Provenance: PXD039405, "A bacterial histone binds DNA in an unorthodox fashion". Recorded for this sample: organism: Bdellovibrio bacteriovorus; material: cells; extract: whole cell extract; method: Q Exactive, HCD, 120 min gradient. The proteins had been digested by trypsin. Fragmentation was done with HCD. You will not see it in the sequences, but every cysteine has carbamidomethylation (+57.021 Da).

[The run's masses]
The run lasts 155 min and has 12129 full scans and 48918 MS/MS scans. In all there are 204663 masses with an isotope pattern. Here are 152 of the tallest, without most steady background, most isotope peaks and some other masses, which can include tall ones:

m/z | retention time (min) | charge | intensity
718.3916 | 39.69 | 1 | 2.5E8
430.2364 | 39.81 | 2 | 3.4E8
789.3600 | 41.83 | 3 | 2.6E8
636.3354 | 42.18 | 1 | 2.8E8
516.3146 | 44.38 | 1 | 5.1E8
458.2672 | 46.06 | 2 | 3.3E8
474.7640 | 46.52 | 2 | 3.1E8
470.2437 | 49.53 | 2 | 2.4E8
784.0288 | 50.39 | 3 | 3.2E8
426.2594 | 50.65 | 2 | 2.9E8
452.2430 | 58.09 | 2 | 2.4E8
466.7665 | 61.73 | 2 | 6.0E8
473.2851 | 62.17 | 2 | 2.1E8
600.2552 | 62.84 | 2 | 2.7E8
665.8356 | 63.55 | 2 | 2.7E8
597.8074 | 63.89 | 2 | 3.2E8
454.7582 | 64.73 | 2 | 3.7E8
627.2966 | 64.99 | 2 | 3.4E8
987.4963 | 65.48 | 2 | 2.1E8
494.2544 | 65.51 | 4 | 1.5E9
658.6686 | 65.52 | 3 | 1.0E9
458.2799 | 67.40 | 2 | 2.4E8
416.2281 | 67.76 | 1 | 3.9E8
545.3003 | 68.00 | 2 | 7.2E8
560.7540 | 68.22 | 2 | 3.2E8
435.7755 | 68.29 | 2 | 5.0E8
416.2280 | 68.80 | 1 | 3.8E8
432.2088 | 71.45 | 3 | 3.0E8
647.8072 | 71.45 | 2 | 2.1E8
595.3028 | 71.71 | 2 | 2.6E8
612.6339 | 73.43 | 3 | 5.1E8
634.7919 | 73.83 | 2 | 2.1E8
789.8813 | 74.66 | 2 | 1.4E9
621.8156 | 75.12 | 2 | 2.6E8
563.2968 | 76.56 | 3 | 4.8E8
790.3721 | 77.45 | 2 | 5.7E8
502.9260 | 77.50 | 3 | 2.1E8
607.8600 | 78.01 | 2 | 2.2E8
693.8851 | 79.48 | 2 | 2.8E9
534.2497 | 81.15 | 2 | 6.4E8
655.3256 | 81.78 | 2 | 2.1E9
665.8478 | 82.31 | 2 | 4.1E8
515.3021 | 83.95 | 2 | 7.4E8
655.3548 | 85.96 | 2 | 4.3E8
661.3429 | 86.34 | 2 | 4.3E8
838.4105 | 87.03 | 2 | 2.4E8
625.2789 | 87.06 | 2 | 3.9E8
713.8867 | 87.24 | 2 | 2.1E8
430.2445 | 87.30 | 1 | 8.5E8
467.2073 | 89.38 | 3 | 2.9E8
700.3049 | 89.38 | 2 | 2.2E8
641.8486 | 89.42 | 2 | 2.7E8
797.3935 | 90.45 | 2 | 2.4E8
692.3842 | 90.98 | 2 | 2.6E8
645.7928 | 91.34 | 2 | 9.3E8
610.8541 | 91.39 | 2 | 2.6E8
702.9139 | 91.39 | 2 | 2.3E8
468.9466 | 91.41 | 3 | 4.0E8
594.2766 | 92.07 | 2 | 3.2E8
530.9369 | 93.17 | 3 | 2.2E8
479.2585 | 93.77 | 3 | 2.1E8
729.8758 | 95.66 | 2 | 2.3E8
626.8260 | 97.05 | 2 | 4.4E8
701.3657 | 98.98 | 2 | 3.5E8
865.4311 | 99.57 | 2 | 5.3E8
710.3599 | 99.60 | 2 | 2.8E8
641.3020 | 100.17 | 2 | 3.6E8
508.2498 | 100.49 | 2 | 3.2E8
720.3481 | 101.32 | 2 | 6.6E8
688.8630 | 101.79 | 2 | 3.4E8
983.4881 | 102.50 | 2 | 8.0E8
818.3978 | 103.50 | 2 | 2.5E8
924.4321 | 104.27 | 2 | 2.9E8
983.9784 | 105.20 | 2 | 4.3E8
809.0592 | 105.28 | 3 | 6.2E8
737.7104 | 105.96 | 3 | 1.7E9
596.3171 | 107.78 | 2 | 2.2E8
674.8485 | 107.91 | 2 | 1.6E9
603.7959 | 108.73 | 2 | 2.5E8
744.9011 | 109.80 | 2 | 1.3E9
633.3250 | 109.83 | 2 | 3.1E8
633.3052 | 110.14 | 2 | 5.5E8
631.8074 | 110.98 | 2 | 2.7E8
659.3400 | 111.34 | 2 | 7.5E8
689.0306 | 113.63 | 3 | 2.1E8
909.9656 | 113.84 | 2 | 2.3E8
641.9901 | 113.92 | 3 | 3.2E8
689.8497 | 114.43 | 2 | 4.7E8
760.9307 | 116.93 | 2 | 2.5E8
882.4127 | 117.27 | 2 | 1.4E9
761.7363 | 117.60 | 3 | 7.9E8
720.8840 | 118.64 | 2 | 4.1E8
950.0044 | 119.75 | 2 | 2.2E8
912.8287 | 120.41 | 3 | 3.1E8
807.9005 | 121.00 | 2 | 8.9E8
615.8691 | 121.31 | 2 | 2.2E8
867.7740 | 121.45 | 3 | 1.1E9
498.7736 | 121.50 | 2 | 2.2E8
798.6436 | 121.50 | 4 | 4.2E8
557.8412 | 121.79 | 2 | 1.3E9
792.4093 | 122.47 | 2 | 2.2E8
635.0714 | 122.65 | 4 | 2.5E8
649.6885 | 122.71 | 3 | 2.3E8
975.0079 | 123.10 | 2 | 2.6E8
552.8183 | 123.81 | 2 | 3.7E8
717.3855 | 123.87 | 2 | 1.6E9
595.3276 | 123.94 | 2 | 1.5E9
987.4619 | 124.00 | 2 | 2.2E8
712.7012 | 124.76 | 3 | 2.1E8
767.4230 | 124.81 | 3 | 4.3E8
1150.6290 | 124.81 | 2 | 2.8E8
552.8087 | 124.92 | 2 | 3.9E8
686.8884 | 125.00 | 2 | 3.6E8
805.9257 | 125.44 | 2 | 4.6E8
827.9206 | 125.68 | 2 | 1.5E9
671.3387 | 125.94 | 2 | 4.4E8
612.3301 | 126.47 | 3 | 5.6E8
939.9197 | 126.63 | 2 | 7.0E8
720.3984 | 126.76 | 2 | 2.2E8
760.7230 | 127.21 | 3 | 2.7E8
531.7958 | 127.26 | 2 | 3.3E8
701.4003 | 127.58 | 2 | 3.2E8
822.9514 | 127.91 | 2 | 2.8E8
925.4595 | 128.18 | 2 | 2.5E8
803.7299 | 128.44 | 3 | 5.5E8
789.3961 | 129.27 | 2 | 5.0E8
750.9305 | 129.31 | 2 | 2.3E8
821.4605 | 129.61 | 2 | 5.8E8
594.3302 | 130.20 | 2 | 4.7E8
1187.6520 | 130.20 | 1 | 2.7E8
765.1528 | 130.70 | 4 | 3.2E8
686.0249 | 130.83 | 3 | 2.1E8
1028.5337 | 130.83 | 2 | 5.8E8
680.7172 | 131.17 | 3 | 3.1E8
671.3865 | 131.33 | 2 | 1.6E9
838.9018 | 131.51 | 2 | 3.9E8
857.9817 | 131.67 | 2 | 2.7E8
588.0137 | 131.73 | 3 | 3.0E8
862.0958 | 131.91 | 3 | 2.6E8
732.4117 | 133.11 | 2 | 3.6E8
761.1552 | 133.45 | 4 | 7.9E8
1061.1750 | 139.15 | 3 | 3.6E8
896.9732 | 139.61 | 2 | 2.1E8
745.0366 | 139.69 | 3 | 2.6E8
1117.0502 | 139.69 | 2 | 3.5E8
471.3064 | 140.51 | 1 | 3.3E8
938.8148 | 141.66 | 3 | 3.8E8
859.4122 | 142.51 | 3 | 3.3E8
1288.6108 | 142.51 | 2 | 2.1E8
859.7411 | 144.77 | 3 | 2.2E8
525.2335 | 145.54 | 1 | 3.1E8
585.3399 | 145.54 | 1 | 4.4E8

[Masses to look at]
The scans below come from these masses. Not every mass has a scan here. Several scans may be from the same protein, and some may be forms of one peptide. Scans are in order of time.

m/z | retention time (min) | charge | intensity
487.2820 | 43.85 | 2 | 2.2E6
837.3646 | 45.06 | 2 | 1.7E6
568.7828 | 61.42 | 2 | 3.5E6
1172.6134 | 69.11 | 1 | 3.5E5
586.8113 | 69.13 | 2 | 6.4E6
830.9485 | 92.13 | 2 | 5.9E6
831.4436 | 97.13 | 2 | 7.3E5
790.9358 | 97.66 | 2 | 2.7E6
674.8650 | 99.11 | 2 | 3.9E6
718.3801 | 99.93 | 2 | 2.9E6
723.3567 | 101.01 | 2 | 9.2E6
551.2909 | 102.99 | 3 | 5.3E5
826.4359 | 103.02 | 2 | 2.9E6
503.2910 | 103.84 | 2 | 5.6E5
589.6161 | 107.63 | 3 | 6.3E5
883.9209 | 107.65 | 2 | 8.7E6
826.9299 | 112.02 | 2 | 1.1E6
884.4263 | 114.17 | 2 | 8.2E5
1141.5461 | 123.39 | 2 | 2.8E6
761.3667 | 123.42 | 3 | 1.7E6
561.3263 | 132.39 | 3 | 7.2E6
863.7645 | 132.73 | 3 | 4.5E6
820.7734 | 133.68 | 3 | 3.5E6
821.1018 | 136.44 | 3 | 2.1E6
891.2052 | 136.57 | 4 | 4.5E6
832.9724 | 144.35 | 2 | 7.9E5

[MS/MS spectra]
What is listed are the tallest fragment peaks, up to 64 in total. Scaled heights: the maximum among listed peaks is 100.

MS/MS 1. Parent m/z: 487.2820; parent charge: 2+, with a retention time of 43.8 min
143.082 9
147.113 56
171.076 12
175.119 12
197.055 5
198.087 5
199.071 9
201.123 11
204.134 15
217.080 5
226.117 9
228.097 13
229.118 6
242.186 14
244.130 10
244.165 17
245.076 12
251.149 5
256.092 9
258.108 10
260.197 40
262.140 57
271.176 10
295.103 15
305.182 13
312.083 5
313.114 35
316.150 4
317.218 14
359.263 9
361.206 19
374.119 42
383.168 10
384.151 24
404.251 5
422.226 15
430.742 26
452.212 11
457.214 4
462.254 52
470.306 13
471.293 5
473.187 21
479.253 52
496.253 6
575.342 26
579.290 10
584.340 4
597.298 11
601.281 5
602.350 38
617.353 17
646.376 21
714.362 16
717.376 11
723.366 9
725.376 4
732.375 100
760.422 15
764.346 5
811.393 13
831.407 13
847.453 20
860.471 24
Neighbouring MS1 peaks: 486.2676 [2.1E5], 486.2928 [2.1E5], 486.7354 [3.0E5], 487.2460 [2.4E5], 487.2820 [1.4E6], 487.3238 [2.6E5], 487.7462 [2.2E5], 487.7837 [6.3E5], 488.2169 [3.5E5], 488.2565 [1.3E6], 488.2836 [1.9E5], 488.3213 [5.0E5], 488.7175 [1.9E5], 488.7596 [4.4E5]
Marked peaks:
147.11  y1
260.20  y2
359.26  y3
617.35  y5
732.38  y6
860.47  y7
430.74  y7(2+)
242.19  b2
714.36  b6
422.23  y7-NH3(2+)
374.12  int(DEE)
473.19  int(DEEV)
Assignment: LKDEEVIK - fair, 70%; alternatively LKDEEVLK - speculative, 25%

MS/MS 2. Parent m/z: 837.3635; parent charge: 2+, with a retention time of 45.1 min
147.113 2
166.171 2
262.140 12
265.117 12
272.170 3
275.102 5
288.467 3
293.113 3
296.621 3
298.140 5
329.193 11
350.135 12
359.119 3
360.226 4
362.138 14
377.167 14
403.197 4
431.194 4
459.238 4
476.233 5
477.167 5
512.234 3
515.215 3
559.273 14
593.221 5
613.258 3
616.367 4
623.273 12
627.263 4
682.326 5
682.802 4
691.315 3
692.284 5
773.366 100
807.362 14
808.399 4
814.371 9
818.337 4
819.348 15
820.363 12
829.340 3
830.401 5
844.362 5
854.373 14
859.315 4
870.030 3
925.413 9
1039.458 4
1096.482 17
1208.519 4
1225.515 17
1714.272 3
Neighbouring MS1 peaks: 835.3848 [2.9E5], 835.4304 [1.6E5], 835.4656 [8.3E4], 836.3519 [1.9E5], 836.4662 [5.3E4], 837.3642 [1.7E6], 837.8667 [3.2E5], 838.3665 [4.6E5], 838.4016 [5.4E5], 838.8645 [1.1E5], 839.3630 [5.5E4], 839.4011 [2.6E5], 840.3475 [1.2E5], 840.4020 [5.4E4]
Marked peaks:
272.17  y2
329.19  y3
682.33  y6
854.37  y8
925.41  y9
1039.46  y10
1096.48  y11
1225.52  y12
613.26  y12(2+)
691.32  y14(2+)
293.11  b2
350.14  b3
682.80  y14-NH3(2+)
275.10  b2-H2O
431.19  b4-H2O
265.12  a2
Assignment: EYGVEGNAGDSHEGPR - firm, 99%

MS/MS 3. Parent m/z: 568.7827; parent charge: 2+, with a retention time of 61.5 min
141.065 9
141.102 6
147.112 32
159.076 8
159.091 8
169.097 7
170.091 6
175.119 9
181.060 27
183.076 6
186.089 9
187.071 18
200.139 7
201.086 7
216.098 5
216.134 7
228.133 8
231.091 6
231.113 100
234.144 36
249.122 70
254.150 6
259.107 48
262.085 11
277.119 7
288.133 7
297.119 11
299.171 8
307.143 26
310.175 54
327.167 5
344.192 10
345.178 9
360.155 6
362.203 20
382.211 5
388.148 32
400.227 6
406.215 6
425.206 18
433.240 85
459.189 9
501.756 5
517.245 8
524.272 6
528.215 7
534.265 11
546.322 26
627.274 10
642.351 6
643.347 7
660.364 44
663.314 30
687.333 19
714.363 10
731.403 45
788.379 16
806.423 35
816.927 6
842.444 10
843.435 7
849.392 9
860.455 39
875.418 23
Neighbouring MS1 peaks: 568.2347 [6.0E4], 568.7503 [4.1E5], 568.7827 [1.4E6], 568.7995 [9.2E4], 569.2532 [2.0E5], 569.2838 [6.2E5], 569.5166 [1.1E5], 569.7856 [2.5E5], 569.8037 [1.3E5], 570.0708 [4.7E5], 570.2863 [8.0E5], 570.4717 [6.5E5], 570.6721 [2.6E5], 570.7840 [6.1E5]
Marked peaks:
147.11  y1
234.14  y2
362.20  y3
433.24  y4
546.32  y5
660.36  y6
731.40  y7
860.46  y8
277.12  b2
216.13  y2-H2O
344.19  y3-H2O
345.18  y3-NH3
642.35  y6-H2O
643.35  y6-NH3
842.44  y8-H2O
259.11  b2-H2O
388.15  b3-H2O
459.19  b4-H2O
249.12  a2
183.08  int(EA-H2O)
186.09  int(AN)
200.14  int(NI-CO)
201.09  int(EA)
216.10  int(QS)
228.13  int(NI)
299.17  int(ANI)
Assignment: EFEANIAQSK - good, 95%

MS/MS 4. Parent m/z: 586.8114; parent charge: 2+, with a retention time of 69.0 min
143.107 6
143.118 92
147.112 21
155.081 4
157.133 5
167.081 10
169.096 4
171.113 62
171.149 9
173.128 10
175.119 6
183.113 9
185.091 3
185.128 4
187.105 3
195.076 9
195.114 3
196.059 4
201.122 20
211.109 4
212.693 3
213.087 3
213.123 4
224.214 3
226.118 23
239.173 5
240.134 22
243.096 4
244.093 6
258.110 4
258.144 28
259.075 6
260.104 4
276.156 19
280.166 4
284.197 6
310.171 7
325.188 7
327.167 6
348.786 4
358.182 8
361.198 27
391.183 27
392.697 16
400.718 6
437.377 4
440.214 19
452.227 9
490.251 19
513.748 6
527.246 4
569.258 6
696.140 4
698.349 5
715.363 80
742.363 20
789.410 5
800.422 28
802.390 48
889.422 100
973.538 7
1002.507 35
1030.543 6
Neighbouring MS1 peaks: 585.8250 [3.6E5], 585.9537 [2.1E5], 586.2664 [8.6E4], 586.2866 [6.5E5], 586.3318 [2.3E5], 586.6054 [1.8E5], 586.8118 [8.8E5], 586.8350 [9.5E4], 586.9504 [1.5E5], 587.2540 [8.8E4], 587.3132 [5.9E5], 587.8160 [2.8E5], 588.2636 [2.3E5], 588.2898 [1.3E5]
Marked peaks:
147.11  y1
276.16  y2
391.18  y3
490.25  y4
715.36  y6
358.18  y6(2+)
802.39  y7
889.42  y8
1002.51  y9
171.11  b2
284.20  b3
258.14  y2-H2O
698.35  y6-NH3
392.70  y7-H2O(2+)
143.12  a2
167.08  int(SP-H2O)
173.13  int(LS-CO)
183.11  int(LS-H2O)
185.09  int(SP)
201.12  int(LS)
226.12  int(PQ)
325.19  int(PQV)
440.21  int(PQVD)
569.26  int(PQVDE)
Assignment: GILSSPQVDEK - firm, 99%

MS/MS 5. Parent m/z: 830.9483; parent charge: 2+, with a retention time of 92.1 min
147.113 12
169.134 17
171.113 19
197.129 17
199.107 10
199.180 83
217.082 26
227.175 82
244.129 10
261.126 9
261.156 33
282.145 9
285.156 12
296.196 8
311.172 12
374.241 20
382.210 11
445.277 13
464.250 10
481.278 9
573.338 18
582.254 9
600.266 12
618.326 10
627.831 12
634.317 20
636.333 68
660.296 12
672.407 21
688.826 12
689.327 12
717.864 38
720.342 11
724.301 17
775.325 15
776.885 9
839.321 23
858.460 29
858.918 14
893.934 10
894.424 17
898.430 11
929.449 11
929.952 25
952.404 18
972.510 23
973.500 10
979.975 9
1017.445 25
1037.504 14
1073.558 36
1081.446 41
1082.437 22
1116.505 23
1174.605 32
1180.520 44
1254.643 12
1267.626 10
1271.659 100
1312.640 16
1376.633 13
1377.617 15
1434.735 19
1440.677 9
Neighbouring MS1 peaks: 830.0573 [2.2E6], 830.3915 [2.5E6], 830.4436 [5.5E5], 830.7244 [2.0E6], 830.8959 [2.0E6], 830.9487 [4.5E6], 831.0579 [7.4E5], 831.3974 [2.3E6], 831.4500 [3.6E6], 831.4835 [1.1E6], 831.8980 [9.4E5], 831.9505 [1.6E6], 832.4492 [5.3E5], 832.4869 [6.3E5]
Marked peaks:
147.11  y1
261.16  y2
374.24  y3
445.28  y4
573.34  y5
672.41  y6
858.46  y8
972.51  y9
1073.56  y10
1174.61  y11
1271.66  y12
636.33  y12(2+)
1434.74  y13
717.86  y13(2+)
227.18  b2
244.13  y2-NH3
1254.64  y12-NH3
199.18  a2
199.11  int(PT)
261.13  int(YP)
600.27  int(PTTNGE)
Assignment: LIYPTTNGEVQALNK - firm, 99%
Probable co-eluting peptide: VANPVVELDGDEM(+15.99)TR [z=2] - b2 171.11, b3 285.16, b4 382.21, b5 481.28, y7 839.32, y8 952.40, y9 1081.45, y10 1180.52, y12 1376.63

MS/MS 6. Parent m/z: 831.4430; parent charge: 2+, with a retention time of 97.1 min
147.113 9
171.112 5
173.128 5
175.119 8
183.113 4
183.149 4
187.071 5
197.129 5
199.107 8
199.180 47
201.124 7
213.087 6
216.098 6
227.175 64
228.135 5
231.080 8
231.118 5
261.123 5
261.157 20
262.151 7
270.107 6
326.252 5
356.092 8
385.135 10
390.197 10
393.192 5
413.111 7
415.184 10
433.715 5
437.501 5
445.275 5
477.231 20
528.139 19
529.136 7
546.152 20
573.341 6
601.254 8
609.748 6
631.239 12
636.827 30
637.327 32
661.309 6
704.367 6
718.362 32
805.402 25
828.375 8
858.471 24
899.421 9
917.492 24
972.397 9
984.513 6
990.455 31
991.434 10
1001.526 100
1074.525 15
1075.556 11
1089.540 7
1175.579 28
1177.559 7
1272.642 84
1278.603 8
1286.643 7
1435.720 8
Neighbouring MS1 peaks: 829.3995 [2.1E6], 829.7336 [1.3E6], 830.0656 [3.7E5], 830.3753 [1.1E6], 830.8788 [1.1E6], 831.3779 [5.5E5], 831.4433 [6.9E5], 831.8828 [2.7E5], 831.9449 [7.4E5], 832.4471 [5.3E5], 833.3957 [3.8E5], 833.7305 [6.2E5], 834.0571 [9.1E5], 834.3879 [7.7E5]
Relative to scan 5, this peptide measures about 0.99 Da heavier. The peaks in common include scan 5's b2, y1, y2, y4, y5 and y8. Moved by the same mass, divided by the ion's charge: scan 5's y10 to 1074.53, y11 to 1175.58, y12 to 1272.64, y12(2+) to 636.83, y13 to 1435.72.
Marked peaks:
147.11  y1
261.16  y2
445.28  y4
573.34  y5
858.47  y8
1074.53  y10
1175.58  y11
1272.64  y12
636.83  y12(2+)
1435.72  y13
718.36  y13(2+)
227.18  b2
1089.54  b10
199.18  a2
171.11  int(PT-CO)
187.07  int(GE)
199.11  int(PT)
228.14  int(VQ)
261.12  int(YP)
415.18  int(PTTN(+0.98))
637.33  y12(2+) isotope
Assignment: LIYPTTN(+0.98)GEVQALNK - good, 95%

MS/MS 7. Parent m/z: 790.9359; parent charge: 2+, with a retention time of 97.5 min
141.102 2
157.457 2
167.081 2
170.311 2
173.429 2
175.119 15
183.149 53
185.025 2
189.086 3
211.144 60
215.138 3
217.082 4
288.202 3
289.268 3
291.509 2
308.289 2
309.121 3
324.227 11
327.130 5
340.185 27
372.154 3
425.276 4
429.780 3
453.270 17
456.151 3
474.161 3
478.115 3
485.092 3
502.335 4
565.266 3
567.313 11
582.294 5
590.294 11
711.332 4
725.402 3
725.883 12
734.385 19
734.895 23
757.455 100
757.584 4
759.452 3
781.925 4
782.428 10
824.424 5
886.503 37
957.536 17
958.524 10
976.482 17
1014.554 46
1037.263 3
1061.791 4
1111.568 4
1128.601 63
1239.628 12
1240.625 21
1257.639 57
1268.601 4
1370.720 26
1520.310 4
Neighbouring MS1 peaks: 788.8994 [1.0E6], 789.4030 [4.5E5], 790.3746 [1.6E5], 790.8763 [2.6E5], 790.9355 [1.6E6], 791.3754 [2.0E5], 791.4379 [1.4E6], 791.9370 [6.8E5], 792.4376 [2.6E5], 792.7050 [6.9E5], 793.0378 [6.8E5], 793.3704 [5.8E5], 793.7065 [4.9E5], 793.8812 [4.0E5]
Marked peaks:
175.12  y1
288.20  y2
502.34  y4
757.46  y7
886.50  y8
957.54  y9
1014.55  y10
1128.60  y11
1257.64  y12
1370.72  y13
734.39  y14(2+)
211.14  b2
324.23  b3
453.27  b4
567.31  b5
1111.57  y11-NH3
1239.63  y12-H2O
1240.63  y12-NH3
725.88  y14-NH3(2+)
183.15  a2
425.28  a4
781.93  prec-H2O(2+)
782.43  prec-NH3(2+)
215.14  int(TL)
340.19  int(PIE)
372.15  int(ENGA)
Assignment: LPIENGAEPSATLIR - firm, 99%

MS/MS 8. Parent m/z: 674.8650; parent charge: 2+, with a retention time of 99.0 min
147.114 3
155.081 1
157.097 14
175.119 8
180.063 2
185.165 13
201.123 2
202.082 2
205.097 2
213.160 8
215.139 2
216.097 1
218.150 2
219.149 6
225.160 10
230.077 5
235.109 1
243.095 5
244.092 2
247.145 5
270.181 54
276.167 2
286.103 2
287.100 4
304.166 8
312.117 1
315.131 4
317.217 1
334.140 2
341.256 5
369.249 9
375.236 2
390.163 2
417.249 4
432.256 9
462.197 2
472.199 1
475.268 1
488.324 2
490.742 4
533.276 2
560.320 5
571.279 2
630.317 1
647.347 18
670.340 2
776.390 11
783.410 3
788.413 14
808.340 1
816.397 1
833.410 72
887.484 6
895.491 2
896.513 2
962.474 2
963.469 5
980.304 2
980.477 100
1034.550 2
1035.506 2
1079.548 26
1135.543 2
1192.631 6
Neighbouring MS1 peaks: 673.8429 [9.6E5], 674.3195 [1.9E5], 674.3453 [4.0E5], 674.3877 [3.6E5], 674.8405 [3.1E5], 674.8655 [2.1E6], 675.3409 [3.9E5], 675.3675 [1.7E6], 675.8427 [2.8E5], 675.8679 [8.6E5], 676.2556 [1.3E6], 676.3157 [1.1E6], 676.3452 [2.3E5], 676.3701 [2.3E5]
Marked peaks:
175.12  y1
375.24  y3
432.26  y4
560.32  y5
647.35  y6
776.39  y7
833.41  y8
980.48  y9
490.74  y9(2+)
1079.55  y10
1192.63  y11
157.10  b2
270.18  b3
369.25  b4
630.32  y6-NH3
962.47  y9-H2O
341.26  a4
185.17  int(VL-CO)
201.12  int(SL)
205.10  int(FG)
213.16  int(VL)
216.10  int(SQ)
219.15  int(VF-CO)
247.15  int(VF)
304.17  int(VFG)
334.14  int(FGE)
417.25  int(LVFG)
Assignment: GVLVFGESQGSLR - firm, 99%

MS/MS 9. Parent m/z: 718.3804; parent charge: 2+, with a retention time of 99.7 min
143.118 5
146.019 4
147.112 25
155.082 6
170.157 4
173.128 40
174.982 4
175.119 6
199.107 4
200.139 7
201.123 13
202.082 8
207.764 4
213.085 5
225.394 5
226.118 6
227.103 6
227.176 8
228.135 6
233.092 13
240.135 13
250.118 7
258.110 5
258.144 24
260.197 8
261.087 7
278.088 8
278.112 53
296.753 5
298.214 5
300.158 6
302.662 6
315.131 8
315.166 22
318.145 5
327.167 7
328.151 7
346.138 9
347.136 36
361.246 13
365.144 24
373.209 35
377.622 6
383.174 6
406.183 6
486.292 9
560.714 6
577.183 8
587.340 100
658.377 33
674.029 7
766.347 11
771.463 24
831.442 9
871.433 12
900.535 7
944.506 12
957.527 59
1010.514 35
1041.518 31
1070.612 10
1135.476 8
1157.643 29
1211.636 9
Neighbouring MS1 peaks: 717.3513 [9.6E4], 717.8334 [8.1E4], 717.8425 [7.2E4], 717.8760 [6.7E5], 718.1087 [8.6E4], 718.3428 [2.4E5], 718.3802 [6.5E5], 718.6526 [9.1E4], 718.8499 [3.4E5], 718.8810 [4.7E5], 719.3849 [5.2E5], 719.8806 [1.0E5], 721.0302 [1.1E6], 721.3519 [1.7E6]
Marked peaks:
147.11  y1
260.20  y2
361.25  y3
587.34  y5
658.38  y6
771.46  y7
957.53  y9
1070.61  y10
1157.64  y11
278.11  b2
365.14  b3
261.09  b2-NH3
347.14  b3-H2O
250.12  a2
173.13  int(SL-CO)
199.11  int(PE-CO)
201.12  int(SL)
202.08  int(NS)
227.10  int(PE)
240.14  int(SLG-H2O)
258.14  int(SLG)
300.16  int(LGE)
315.17  int(NSL)
328.15  int(PET)
Assignment: YNSLGELAPETLK via the M+1 peak - firm, 99%

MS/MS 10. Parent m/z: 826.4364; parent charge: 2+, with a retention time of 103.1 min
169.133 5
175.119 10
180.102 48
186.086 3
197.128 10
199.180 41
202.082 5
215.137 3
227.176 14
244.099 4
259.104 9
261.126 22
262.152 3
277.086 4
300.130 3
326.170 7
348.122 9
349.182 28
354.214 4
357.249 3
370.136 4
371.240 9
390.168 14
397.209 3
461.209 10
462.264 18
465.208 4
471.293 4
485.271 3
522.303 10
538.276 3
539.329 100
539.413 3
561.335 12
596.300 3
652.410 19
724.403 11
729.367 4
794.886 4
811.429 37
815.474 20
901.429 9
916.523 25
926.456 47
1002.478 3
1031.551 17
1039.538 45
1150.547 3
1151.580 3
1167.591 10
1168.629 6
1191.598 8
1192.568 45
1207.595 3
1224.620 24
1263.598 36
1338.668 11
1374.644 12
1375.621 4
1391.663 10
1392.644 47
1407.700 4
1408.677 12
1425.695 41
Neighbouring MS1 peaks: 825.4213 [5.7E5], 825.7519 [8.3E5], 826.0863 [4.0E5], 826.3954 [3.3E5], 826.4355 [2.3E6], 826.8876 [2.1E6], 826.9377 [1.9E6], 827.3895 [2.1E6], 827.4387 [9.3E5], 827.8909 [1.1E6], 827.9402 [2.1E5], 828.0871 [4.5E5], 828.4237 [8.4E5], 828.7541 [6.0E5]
Marked peaks:
175.12  y1
262.15  y2
349.18  y3
462.26  y4
561.34  y5
724.40  y6
811.43  y7
926.46  y8
1039.54  y9
1167.59  y10
1224.62  y11
1338.67  y12
1425.70  y13
227.18  b2
485.27  b5
397.21  y7-H2O(2+)
1207.60  y11-NH3
1408.68  y13-NH3
596.30  b6-NH3
199.18  a2
259.10  int(SNG)
300.13  int(NGQ)
Assignment: LISNGQLDSYVISSR - firm, 99%

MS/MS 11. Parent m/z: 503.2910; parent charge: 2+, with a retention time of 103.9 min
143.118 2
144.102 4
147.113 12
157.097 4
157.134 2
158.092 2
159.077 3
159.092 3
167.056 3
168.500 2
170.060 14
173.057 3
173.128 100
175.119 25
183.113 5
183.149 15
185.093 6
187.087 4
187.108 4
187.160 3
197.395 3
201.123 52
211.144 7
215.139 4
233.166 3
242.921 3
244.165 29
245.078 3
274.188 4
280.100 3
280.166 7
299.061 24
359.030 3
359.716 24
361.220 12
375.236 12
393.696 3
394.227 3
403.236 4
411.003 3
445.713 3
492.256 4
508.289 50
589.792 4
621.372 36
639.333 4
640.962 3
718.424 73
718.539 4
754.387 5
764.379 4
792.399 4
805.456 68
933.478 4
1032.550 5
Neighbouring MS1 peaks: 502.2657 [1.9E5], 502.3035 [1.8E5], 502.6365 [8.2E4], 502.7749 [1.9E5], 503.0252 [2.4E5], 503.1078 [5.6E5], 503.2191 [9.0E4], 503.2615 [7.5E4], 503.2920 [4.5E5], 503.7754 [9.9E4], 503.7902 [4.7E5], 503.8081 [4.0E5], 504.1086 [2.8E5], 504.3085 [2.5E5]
Marked peaks:
175.12  y1
274.19  y2
361.22  y3
508.29  y4
621.37  y5
718.42  y6
359.72  y6(2+)
805.46  y7
403.24  y7(2+)
201.12  b2
158.09  y1-NH3
394.23  y7-H2O(2+)
183.11  b2-H2O
173.13  a2
157.10  int(SP-CO)
183.15  int(PL-CO)
185.09  int(SP)
187.11  int(SV)
211.14  int(PL)
Assignment: SLSPLFSVR - firm, 99%

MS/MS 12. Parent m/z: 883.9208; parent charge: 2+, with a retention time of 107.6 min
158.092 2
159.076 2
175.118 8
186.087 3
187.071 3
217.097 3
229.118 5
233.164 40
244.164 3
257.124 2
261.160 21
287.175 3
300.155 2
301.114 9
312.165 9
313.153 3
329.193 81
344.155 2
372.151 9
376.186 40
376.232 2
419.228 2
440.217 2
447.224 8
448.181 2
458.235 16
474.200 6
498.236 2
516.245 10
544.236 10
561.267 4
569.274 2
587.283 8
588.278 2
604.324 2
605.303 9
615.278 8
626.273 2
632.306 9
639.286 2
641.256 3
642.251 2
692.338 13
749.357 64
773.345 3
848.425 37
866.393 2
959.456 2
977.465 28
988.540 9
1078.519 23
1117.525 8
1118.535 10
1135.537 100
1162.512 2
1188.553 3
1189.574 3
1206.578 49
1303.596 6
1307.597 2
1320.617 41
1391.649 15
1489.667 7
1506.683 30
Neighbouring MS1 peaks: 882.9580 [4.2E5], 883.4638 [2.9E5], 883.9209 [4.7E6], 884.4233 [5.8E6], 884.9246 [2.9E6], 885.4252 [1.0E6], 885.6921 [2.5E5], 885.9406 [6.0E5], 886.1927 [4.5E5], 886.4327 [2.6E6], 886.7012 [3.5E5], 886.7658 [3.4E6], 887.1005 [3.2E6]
Marked peaks:
175.12  y1
329.19  y3
458.24  y4
605.30  y5
692.34  y6
749.36  y7
848.43  y8
977.47  y9
1078.52  y10
1135.54  y11
1206.58  y12
1320.62  y13
1391.65  y14
1506.68  y15
261.16  b2
376.19  b3
447.22  b4
561.27  b5
632.31  b6
158.09  y1-NH3
312.17  y3-NH3
588.28  y5-NH3
959.46  y9-H2O
1117.53  y11-H2O
1188.55  y12-H2O
1303.60  y13-NH3
1489.67  y15-NH3
544.24  b5-NH3
615.28  b6-NH3
773.35  b8-NH3
233.16  a2
419.23  a4
159.08  int(GT)
186.09  int(AN)
187.07  int(DA)
229.12  int(LD)
257.12  int(ANA)
300.16  int(LDA)
301.11  int(DAN)
344.16  int(NAGT)
372.15  int(DANA)
1118.54  y11-H2O isotope
Assignment: FLDANAGTEVGSFEPGR - firm, 99%

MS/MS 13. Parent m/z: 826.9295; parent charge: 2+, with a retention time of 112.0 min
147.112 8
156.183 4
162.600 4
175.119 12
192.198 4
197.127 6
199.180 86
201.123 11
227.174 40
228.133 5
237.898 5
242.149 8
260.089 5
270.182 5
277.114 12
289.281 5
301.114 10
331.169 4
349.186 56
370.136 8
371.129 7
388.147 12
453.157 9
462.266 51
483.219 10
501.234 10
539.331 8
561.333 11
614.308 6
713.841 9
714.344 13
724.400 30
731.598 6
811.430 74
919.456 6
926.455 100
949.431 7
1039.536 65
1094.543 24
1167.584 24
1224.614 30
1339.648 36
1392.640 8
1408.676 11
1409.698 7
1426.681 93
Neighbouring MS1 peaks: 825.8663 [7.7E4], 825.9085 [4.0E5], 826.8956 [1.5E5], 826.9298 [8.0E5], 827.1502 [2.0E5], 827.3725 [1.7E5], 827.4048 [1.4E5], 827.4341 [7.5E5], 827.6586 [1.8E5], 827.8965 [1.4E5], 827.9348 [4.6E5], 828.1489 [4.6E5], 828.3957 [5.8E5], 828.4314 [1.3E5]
Against scan 10, this peptide measures about 0.99 Da heavier. The peaks in common include that scan's y4, y5, y6, y7, y8, y9, y10 and y11. Shifted by that mass: that scan's y12 to 1339.65, y13 to 1426.68.
Marked peaks:
175.12  y1
349.19  y3
462.27  y4
561.33  y5
724.40  y6
811.43  y7
926.46  y8
1039.54  y9
1167.58  y10
1224.61  y11
1339.65  y12
1426.68  y13
713.84  y13(2+)
227.17  b2
614.31  b6
331.17  y3-H2O
1408.68  y13-H2O
199.18  a2
201.12  int(IS)
242.15  int(QL)
260.09  int(SN(+0.98)G)
301.11  int(N(+0.98)GQ)
388.15  int(SN(+0.98)GQ)
714.34  y13(2+) isotope
Assignment: LISN(+0.98)GQLDSYVISSR - firm, 99%

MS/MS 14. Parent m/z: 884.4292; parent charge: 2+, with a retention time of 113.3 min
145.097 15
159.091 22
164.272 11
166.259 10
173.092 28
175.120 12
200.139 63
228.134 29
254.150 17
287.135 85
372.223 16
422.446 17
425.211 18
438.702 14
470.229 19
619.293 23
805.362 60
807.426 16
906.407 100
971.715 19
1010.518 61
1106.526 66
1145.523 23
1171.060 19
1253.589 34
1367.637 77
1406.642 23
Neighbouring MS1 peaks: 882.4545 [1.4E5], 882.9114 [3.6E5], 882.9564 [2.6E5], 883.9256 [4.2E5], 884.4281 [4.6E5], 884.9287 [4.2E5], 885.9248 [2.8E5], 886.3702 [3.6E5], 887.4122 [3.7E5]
Marked peaks:
619.29  y5
805.36  y7
906.41  y8
1106.53  y10
1253.59  y11
1367.64  y12
173.09  b2
287.14  b3
145.10  a2
200.14  int(NI-CO)
228.13  int(NI)
Assignment: TANINFSITGEIDEDK via the M+1 peak - firm, 99%

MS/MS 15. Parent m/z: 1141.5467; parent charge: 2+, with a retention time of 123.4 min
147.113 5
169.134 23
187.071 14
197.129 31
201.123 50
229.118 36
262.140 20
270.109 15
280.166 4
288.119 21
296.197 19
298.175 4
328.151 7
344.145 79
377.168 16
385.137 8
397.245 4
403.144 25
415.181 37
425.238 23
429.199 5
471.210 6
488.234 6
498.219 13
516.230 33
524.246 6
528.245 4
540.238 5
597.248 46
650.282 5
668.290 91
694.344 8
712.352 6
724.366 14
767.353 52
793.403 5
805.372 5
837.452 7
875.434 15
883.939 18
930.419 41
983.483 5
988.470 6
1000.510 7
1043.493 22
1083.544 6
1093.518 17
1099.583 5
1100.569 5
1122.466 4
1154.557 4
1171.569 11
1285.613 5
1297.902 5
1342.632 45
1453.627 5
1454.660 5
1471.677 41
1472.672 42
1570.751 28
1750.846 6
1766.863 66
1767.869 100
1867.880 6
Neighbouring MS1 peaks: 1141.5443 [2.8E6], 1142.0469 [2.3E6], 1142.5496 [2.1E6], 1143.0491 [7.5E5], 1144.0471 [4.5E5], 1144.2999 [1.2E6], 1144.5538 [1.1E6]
Marked peaks:
147.11  y1
262.14  y2
377.17  y3
540.24  y4
597.25  y5
668.29  y6
767.35  y7
930.42  y8
1043.49  y9
1171.57  y10
1285.61  y11
1342.63  y12
1471.68  y13
1570.75  y14
1766.86  y16
883.94  y16(2+)
1867.88  y17
229.12  b2
344.15  b3
415.18  b4
516.23  b5
712.35  b7
650.28  y6-H2O
1154.56  y10-NH3
1454.66  y13-NH3
875.43  y16-NH3(2+)
498.22  b5-H2O
694.34  b7-H2O
793.40  b8-H2O
1093.52  b11-H2O
201.12  a2
488.23  a5
169.13  int(PV-CO)
187.07  int(DA)
197.13  int(PV)
270.11  int(DAT-H2O)
280.17  int(TPV-H2O)
288.12  int(DAT)
296.20  int(PVV)
298.18  int(TPV)
397.25  int(TPVV)
425.24  int(PVVE)
1472.67  y13 isotope
1767.87  y16 isotope
Assignment: DIDATPVVEGNQLYVAGYDDK - firm, 99%

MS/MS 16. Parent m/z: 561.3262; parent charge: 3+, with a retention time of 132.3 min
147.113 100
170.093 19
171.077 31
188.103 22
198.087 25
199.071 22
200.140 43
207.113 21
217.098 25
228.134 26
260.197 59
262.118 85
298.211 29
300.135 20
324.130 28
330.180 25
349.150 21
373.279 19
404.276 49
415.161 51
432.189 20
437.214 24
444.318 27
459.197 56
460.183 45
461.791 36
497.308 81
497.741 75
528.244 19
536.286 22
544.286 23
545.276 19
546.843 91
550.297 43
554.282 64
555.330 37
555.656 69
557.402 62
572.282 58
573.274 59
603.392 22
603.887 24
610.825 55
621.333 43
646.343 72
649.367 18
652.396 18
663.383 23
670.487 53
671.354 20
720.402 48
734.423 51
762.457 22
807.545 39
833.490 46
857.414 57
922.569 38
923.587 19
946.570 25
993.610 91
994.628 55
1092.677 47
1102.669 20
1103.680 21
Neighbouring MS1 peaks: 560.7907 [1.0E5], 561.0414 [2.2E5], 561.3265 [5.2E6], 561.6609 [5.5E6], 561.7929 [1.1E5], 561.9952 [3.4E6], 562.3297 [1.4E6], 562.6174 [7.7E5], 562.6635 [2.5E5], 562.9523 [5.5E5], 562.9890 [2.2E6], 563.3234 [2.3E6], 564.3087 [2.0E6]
Marked peaks:
147.11  y1
260.20  y2
373.28  y3
444.32  y4
557.40  y5
670.49  y6
807.55  y7
404.28  y7(2+)
922.57  y8
461.79  y8(2+)
993.61  y9
497.31  y9(2+)
1092.68  y10
546.84  y10(2+)
198.09  b2-H2O
199.07  b2-NH3
459.20  b4-H2O
460.18  b4-NH3
572.28  b5-H2O
671.35  b6-H2O
857.41  b8-H2O
497.74  b9-H2O(2+)
554.28  b10-H2O(2+)
610.83  b11-H2O(2+)
646.34  b12-H2O(2+)
188.10  a2
555.66  prec-NH3(3+)
200.14  int(NI-CO)
228.13  int(NI)
262.12  int(FN)
298.21  int(LLA)
324.13  int(ADH)
349.15  int(SFN)
437.21  int(ADHL)
Assignment: QSFNIVADHLLALLK - firm, 99%

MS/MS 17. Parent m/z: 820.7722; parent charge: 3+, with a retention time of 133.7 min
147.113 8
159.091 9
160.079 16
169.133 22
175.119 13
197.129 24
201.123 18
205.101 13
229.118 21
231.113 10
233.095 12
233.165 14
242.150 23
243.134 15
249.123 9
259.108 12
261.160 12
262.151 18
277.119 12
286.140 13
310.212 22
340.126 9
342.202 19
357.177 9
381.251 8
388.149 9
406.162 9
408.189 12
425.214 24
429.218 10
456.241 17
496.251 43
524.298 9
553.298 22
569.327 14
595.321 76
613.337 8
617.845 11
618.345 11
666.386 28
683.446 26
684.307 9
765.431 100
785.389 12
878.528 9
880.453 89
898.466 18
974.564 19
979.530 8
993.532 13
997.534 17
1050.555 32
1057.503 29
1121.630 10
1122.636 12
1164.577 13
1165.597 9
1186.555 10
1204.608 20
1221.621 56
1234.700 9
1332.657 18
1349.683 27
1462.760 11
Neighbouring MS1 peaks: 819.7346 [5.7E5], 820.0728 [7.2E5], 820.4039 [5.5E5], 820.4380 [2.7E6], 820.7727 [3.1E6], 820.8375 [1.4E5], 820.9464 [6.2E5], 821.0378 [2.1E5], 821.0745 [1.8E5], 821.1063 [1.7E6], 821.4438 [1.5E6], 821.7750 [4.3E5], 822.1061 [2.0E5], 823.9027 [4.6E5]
Marked peaks:
175.12  y1
262.15  y2
425.21  y3
496.25  y4
595.32  y5
765.43  y7
880.45  y8
993.53  y9
1050.56  y10
1221.62  y12
1349.68  y13
1462.76  y14
233.10  b2
429.22  b4
613.34  b6
785.39  b8
898.47  b9
997.53  b10
408.19  y3-NH3
1332.66  y13-NH3
979.53  b10-H2O
205.10  a2
169.13  int(PV-CO)
197.13  int(PV)
201.12  int(DL-CO)
229.12  int(DL)
242.15  int(IQ)
286.14  int(GDL)
310.21  int(PVL)
357.18  int(LAGD)
381.25  int(PVLA)
553.30  int(PVLAGD)
Assignment: MTPVLAGDLVIQGNGLDGIVAYSR via the M+1 peak - firm, 99%

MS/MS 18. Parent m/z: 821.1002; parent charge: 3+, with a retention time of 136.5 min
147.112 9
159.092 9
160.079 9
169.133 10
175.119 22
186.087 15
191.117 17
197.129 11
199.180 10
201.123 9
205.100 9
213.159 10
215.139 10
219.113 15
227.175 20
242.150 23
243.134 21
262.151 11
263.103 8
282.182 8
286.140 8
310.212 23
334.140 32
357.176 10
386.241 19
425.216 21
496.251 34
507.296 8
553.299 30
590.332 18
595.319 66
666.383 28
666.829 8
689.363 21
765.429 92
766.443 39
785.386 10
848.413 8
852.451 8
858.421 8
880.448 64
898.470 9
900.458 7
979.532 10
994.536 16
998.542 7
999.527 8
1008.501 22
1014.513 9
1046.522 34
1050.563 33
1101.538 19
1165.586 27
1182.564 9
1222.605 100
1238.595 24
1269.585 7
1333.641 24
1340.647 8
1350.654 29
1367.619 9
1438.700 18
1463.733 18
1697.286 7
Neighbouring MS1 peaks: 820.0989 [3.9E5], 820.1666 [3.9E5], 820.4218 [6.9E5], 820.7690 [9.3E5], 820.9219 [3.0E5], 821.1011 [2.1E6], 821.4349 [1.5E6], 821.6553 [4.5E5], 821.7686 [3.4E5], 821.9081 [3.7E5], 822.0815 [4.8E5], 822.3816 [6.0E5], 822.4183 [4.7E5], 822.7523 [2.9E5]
Marked peaks:
175.12  y1
262.15  y2
425.22  y3
496.25  y4
595.32  y5
765.43  y7
880.45  y8
1050.56  y10
1165.59  y11
1222.61  y12
1350.65  y13
785.39  b8
898.47  b9
1333.64  y13-NH3
666.83  y13-H2O(2+)
979.53  b10-H2O
205.10  a2
169.13  int(PV-CO)
186.09  int(QG)
197.13  int(PV)
213.16  int(VL)
242.15  int(IQ)
286.14  int(GDL)
310.21  int(PVL)
357.18  int(LAGD)
553.30  int(PVLAGD)
Assignment: MTPVLAGDLVIQGN(+0.98)GLDGIVAYSR via the M+1 peak - good, 90%

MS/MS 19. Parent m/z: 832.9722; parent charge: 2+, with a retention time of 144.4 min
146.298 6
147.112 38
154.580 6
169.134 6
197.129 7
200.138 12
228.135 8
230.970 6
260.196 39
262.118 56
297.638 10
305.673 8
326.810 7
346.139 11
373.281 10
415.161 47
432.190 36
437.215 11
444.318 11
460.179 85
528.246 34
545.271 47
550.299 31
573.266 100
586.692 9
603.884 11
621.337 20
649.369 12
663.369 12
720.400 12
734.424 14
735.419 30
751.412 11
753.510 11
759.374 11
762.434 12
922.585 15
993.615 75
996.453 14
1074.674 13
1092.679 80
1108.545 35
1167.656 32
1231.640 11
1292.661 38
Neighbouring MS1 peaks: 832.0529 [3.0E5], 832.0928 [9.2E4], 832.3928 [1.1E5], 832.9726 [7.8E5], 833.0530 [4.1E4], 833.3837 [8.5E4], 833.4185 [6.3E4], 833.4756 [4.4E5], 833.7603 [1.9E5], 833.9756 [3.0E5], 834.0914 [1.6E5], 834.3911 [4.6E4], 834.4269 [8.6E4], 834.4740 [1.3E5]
Compared with scan 16, the neutral mass is about 17.03 Da lighter. The peaks in common include scan 16's y1, y2, y3, y4, y9 and y10.
Marked peaks:
147.11  y1
260.20  y2
373.28  y3
444.32  y4
993.62  y9
1092.68  y10
346.14  b3
460.18  b4
573.27  b5
1108.55  b10
1292.66  b12
1074.67  y10-H2O
751.41  b14-NH3(2+)
432.19  a4
545.27  a5
200.14  int(NI-CO)
228.14  int(NI)
262.12  int(FN)
437.22  int(ADHL)
Assignment: (-17.03)-QSFNIVADHLLALLK - firm, 99%

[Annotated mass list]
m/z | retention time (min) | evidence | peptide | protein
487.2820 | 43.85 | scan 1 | LKDEEVIK (I or L uncertain) | Predicted Zn-dependent protease (Q6MPY9)
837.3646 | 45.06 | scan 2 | EYGVEGNAGDSHEGPR | Predicted Zn-dependent protease (Q6MPY9)
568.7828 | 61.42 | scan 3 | EFEANIAQSK | Predicted Zn-dependent protease (Q6MPY9)
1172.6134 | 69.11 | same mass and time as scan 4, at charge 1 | GILSSPQVDEK | Putative lipoprotein (Q6MLH9)
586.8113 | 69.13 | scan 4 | GILSSPQVDEK | Putative lipoprotein (Q6MLH9)
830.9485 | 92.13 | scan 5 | LIYPTTNGEVQALNK | Putative lipoprotein (Q6MLH9)
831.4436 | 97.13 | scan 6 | LIYPTTN(+0.98)GEVQALNK | Putative lipoprotein (Q6MLH9)
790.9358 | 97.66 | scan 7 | LPIENGAEPSATLIR | Putative lipoprotein (Q6MLH9)
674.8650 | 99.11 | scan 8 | GVLVFGESQGSLR | Putative lipoprotein (Q6MLH9)
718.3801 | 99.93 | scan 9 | YNSLGELAPETLK via the M+1 peak | Predicted Zn-dependent protease (Q6MPY9)
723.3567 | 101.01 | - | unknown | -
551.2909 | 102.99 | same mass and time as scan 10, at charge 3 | LISNGQLDSYVISSR | Predicted Zn-dependent protease (Q6MPY9)
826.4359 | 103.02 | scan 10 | LISNGQLDSYVISSR | Predicted Zn-dependent protease (Q6MPY9)
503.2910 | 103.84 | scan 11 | SLSPLFSVR | Predicted Zn-dependent protease (Q6MPY9)
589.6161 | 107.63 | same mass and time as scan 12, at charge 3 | FLDANAGTEVGSFEPGR | Putative lipoprotein (Q6MLH9)
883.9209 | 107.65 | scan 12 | FLDANAGTEVGSFEPGR | Putative lipoprotein (Q6MLH9)
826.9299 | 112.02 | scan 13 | LISN(+0.98)GQLDSYVISSR | Predicted Zn-dependent protease (Q6MPY9)
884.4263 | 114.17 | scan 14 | TANINFSITGEIDEDK via the M+1 peak | Predicted Zn-dependent protease (Q6MPY9)
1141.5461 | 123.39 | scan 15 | DIDATPVVEGNQLYVAGYDDK | Putative lipoprotein (Q6MLH9)
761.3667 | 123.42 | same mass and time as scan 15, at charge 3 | DIDATPVVEGNQLYVAGYDDK | Putative lipoprotein (Q6MLH9)
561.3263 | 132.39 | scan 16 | QSFNIVADHLLALLK | Predicted Zn-dependent protease (Q6MPY9)
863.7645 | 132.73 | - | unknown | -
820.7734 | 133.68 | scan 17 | MTPVLAGDLVIQGNGLDGIVAYSR via the M+1 peak | Putative lipoprotein (Q6MLH9)
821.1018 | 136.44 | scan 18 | MTPVLAGDLVIQGN(+0.98)GLDGIVAYSR via the M+1 peak | Putative lipoprotein (Q6MLH9)
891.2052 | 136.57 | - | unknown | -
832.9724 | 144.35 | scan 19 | (-17.03)-QSFNIVADHLLALLK | Predicted Zn-dependent protease (Q6MPY9)

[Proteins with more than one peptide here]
- Scans 1, 2, 3, 9, 10, 11, 13, 14, 16 and 19: 8 peptides of Predicted Zn-dependent protease (Bd0699, Q6MPY9). These scans cover residues 27-41, 86-101, 142-149, 214-223, 283-291, 302-329 and 333-348 of its 463 residues.
- Scans 4, 5, 6, 7, 8, 12, 15, 17 and 18: 7 peptides of Putative lipoprotein (Bd2031, Q6MLH9). These scans cover residues 60-83, 92-106, 228-248, 278-292 and 316-356 of its 382 residues.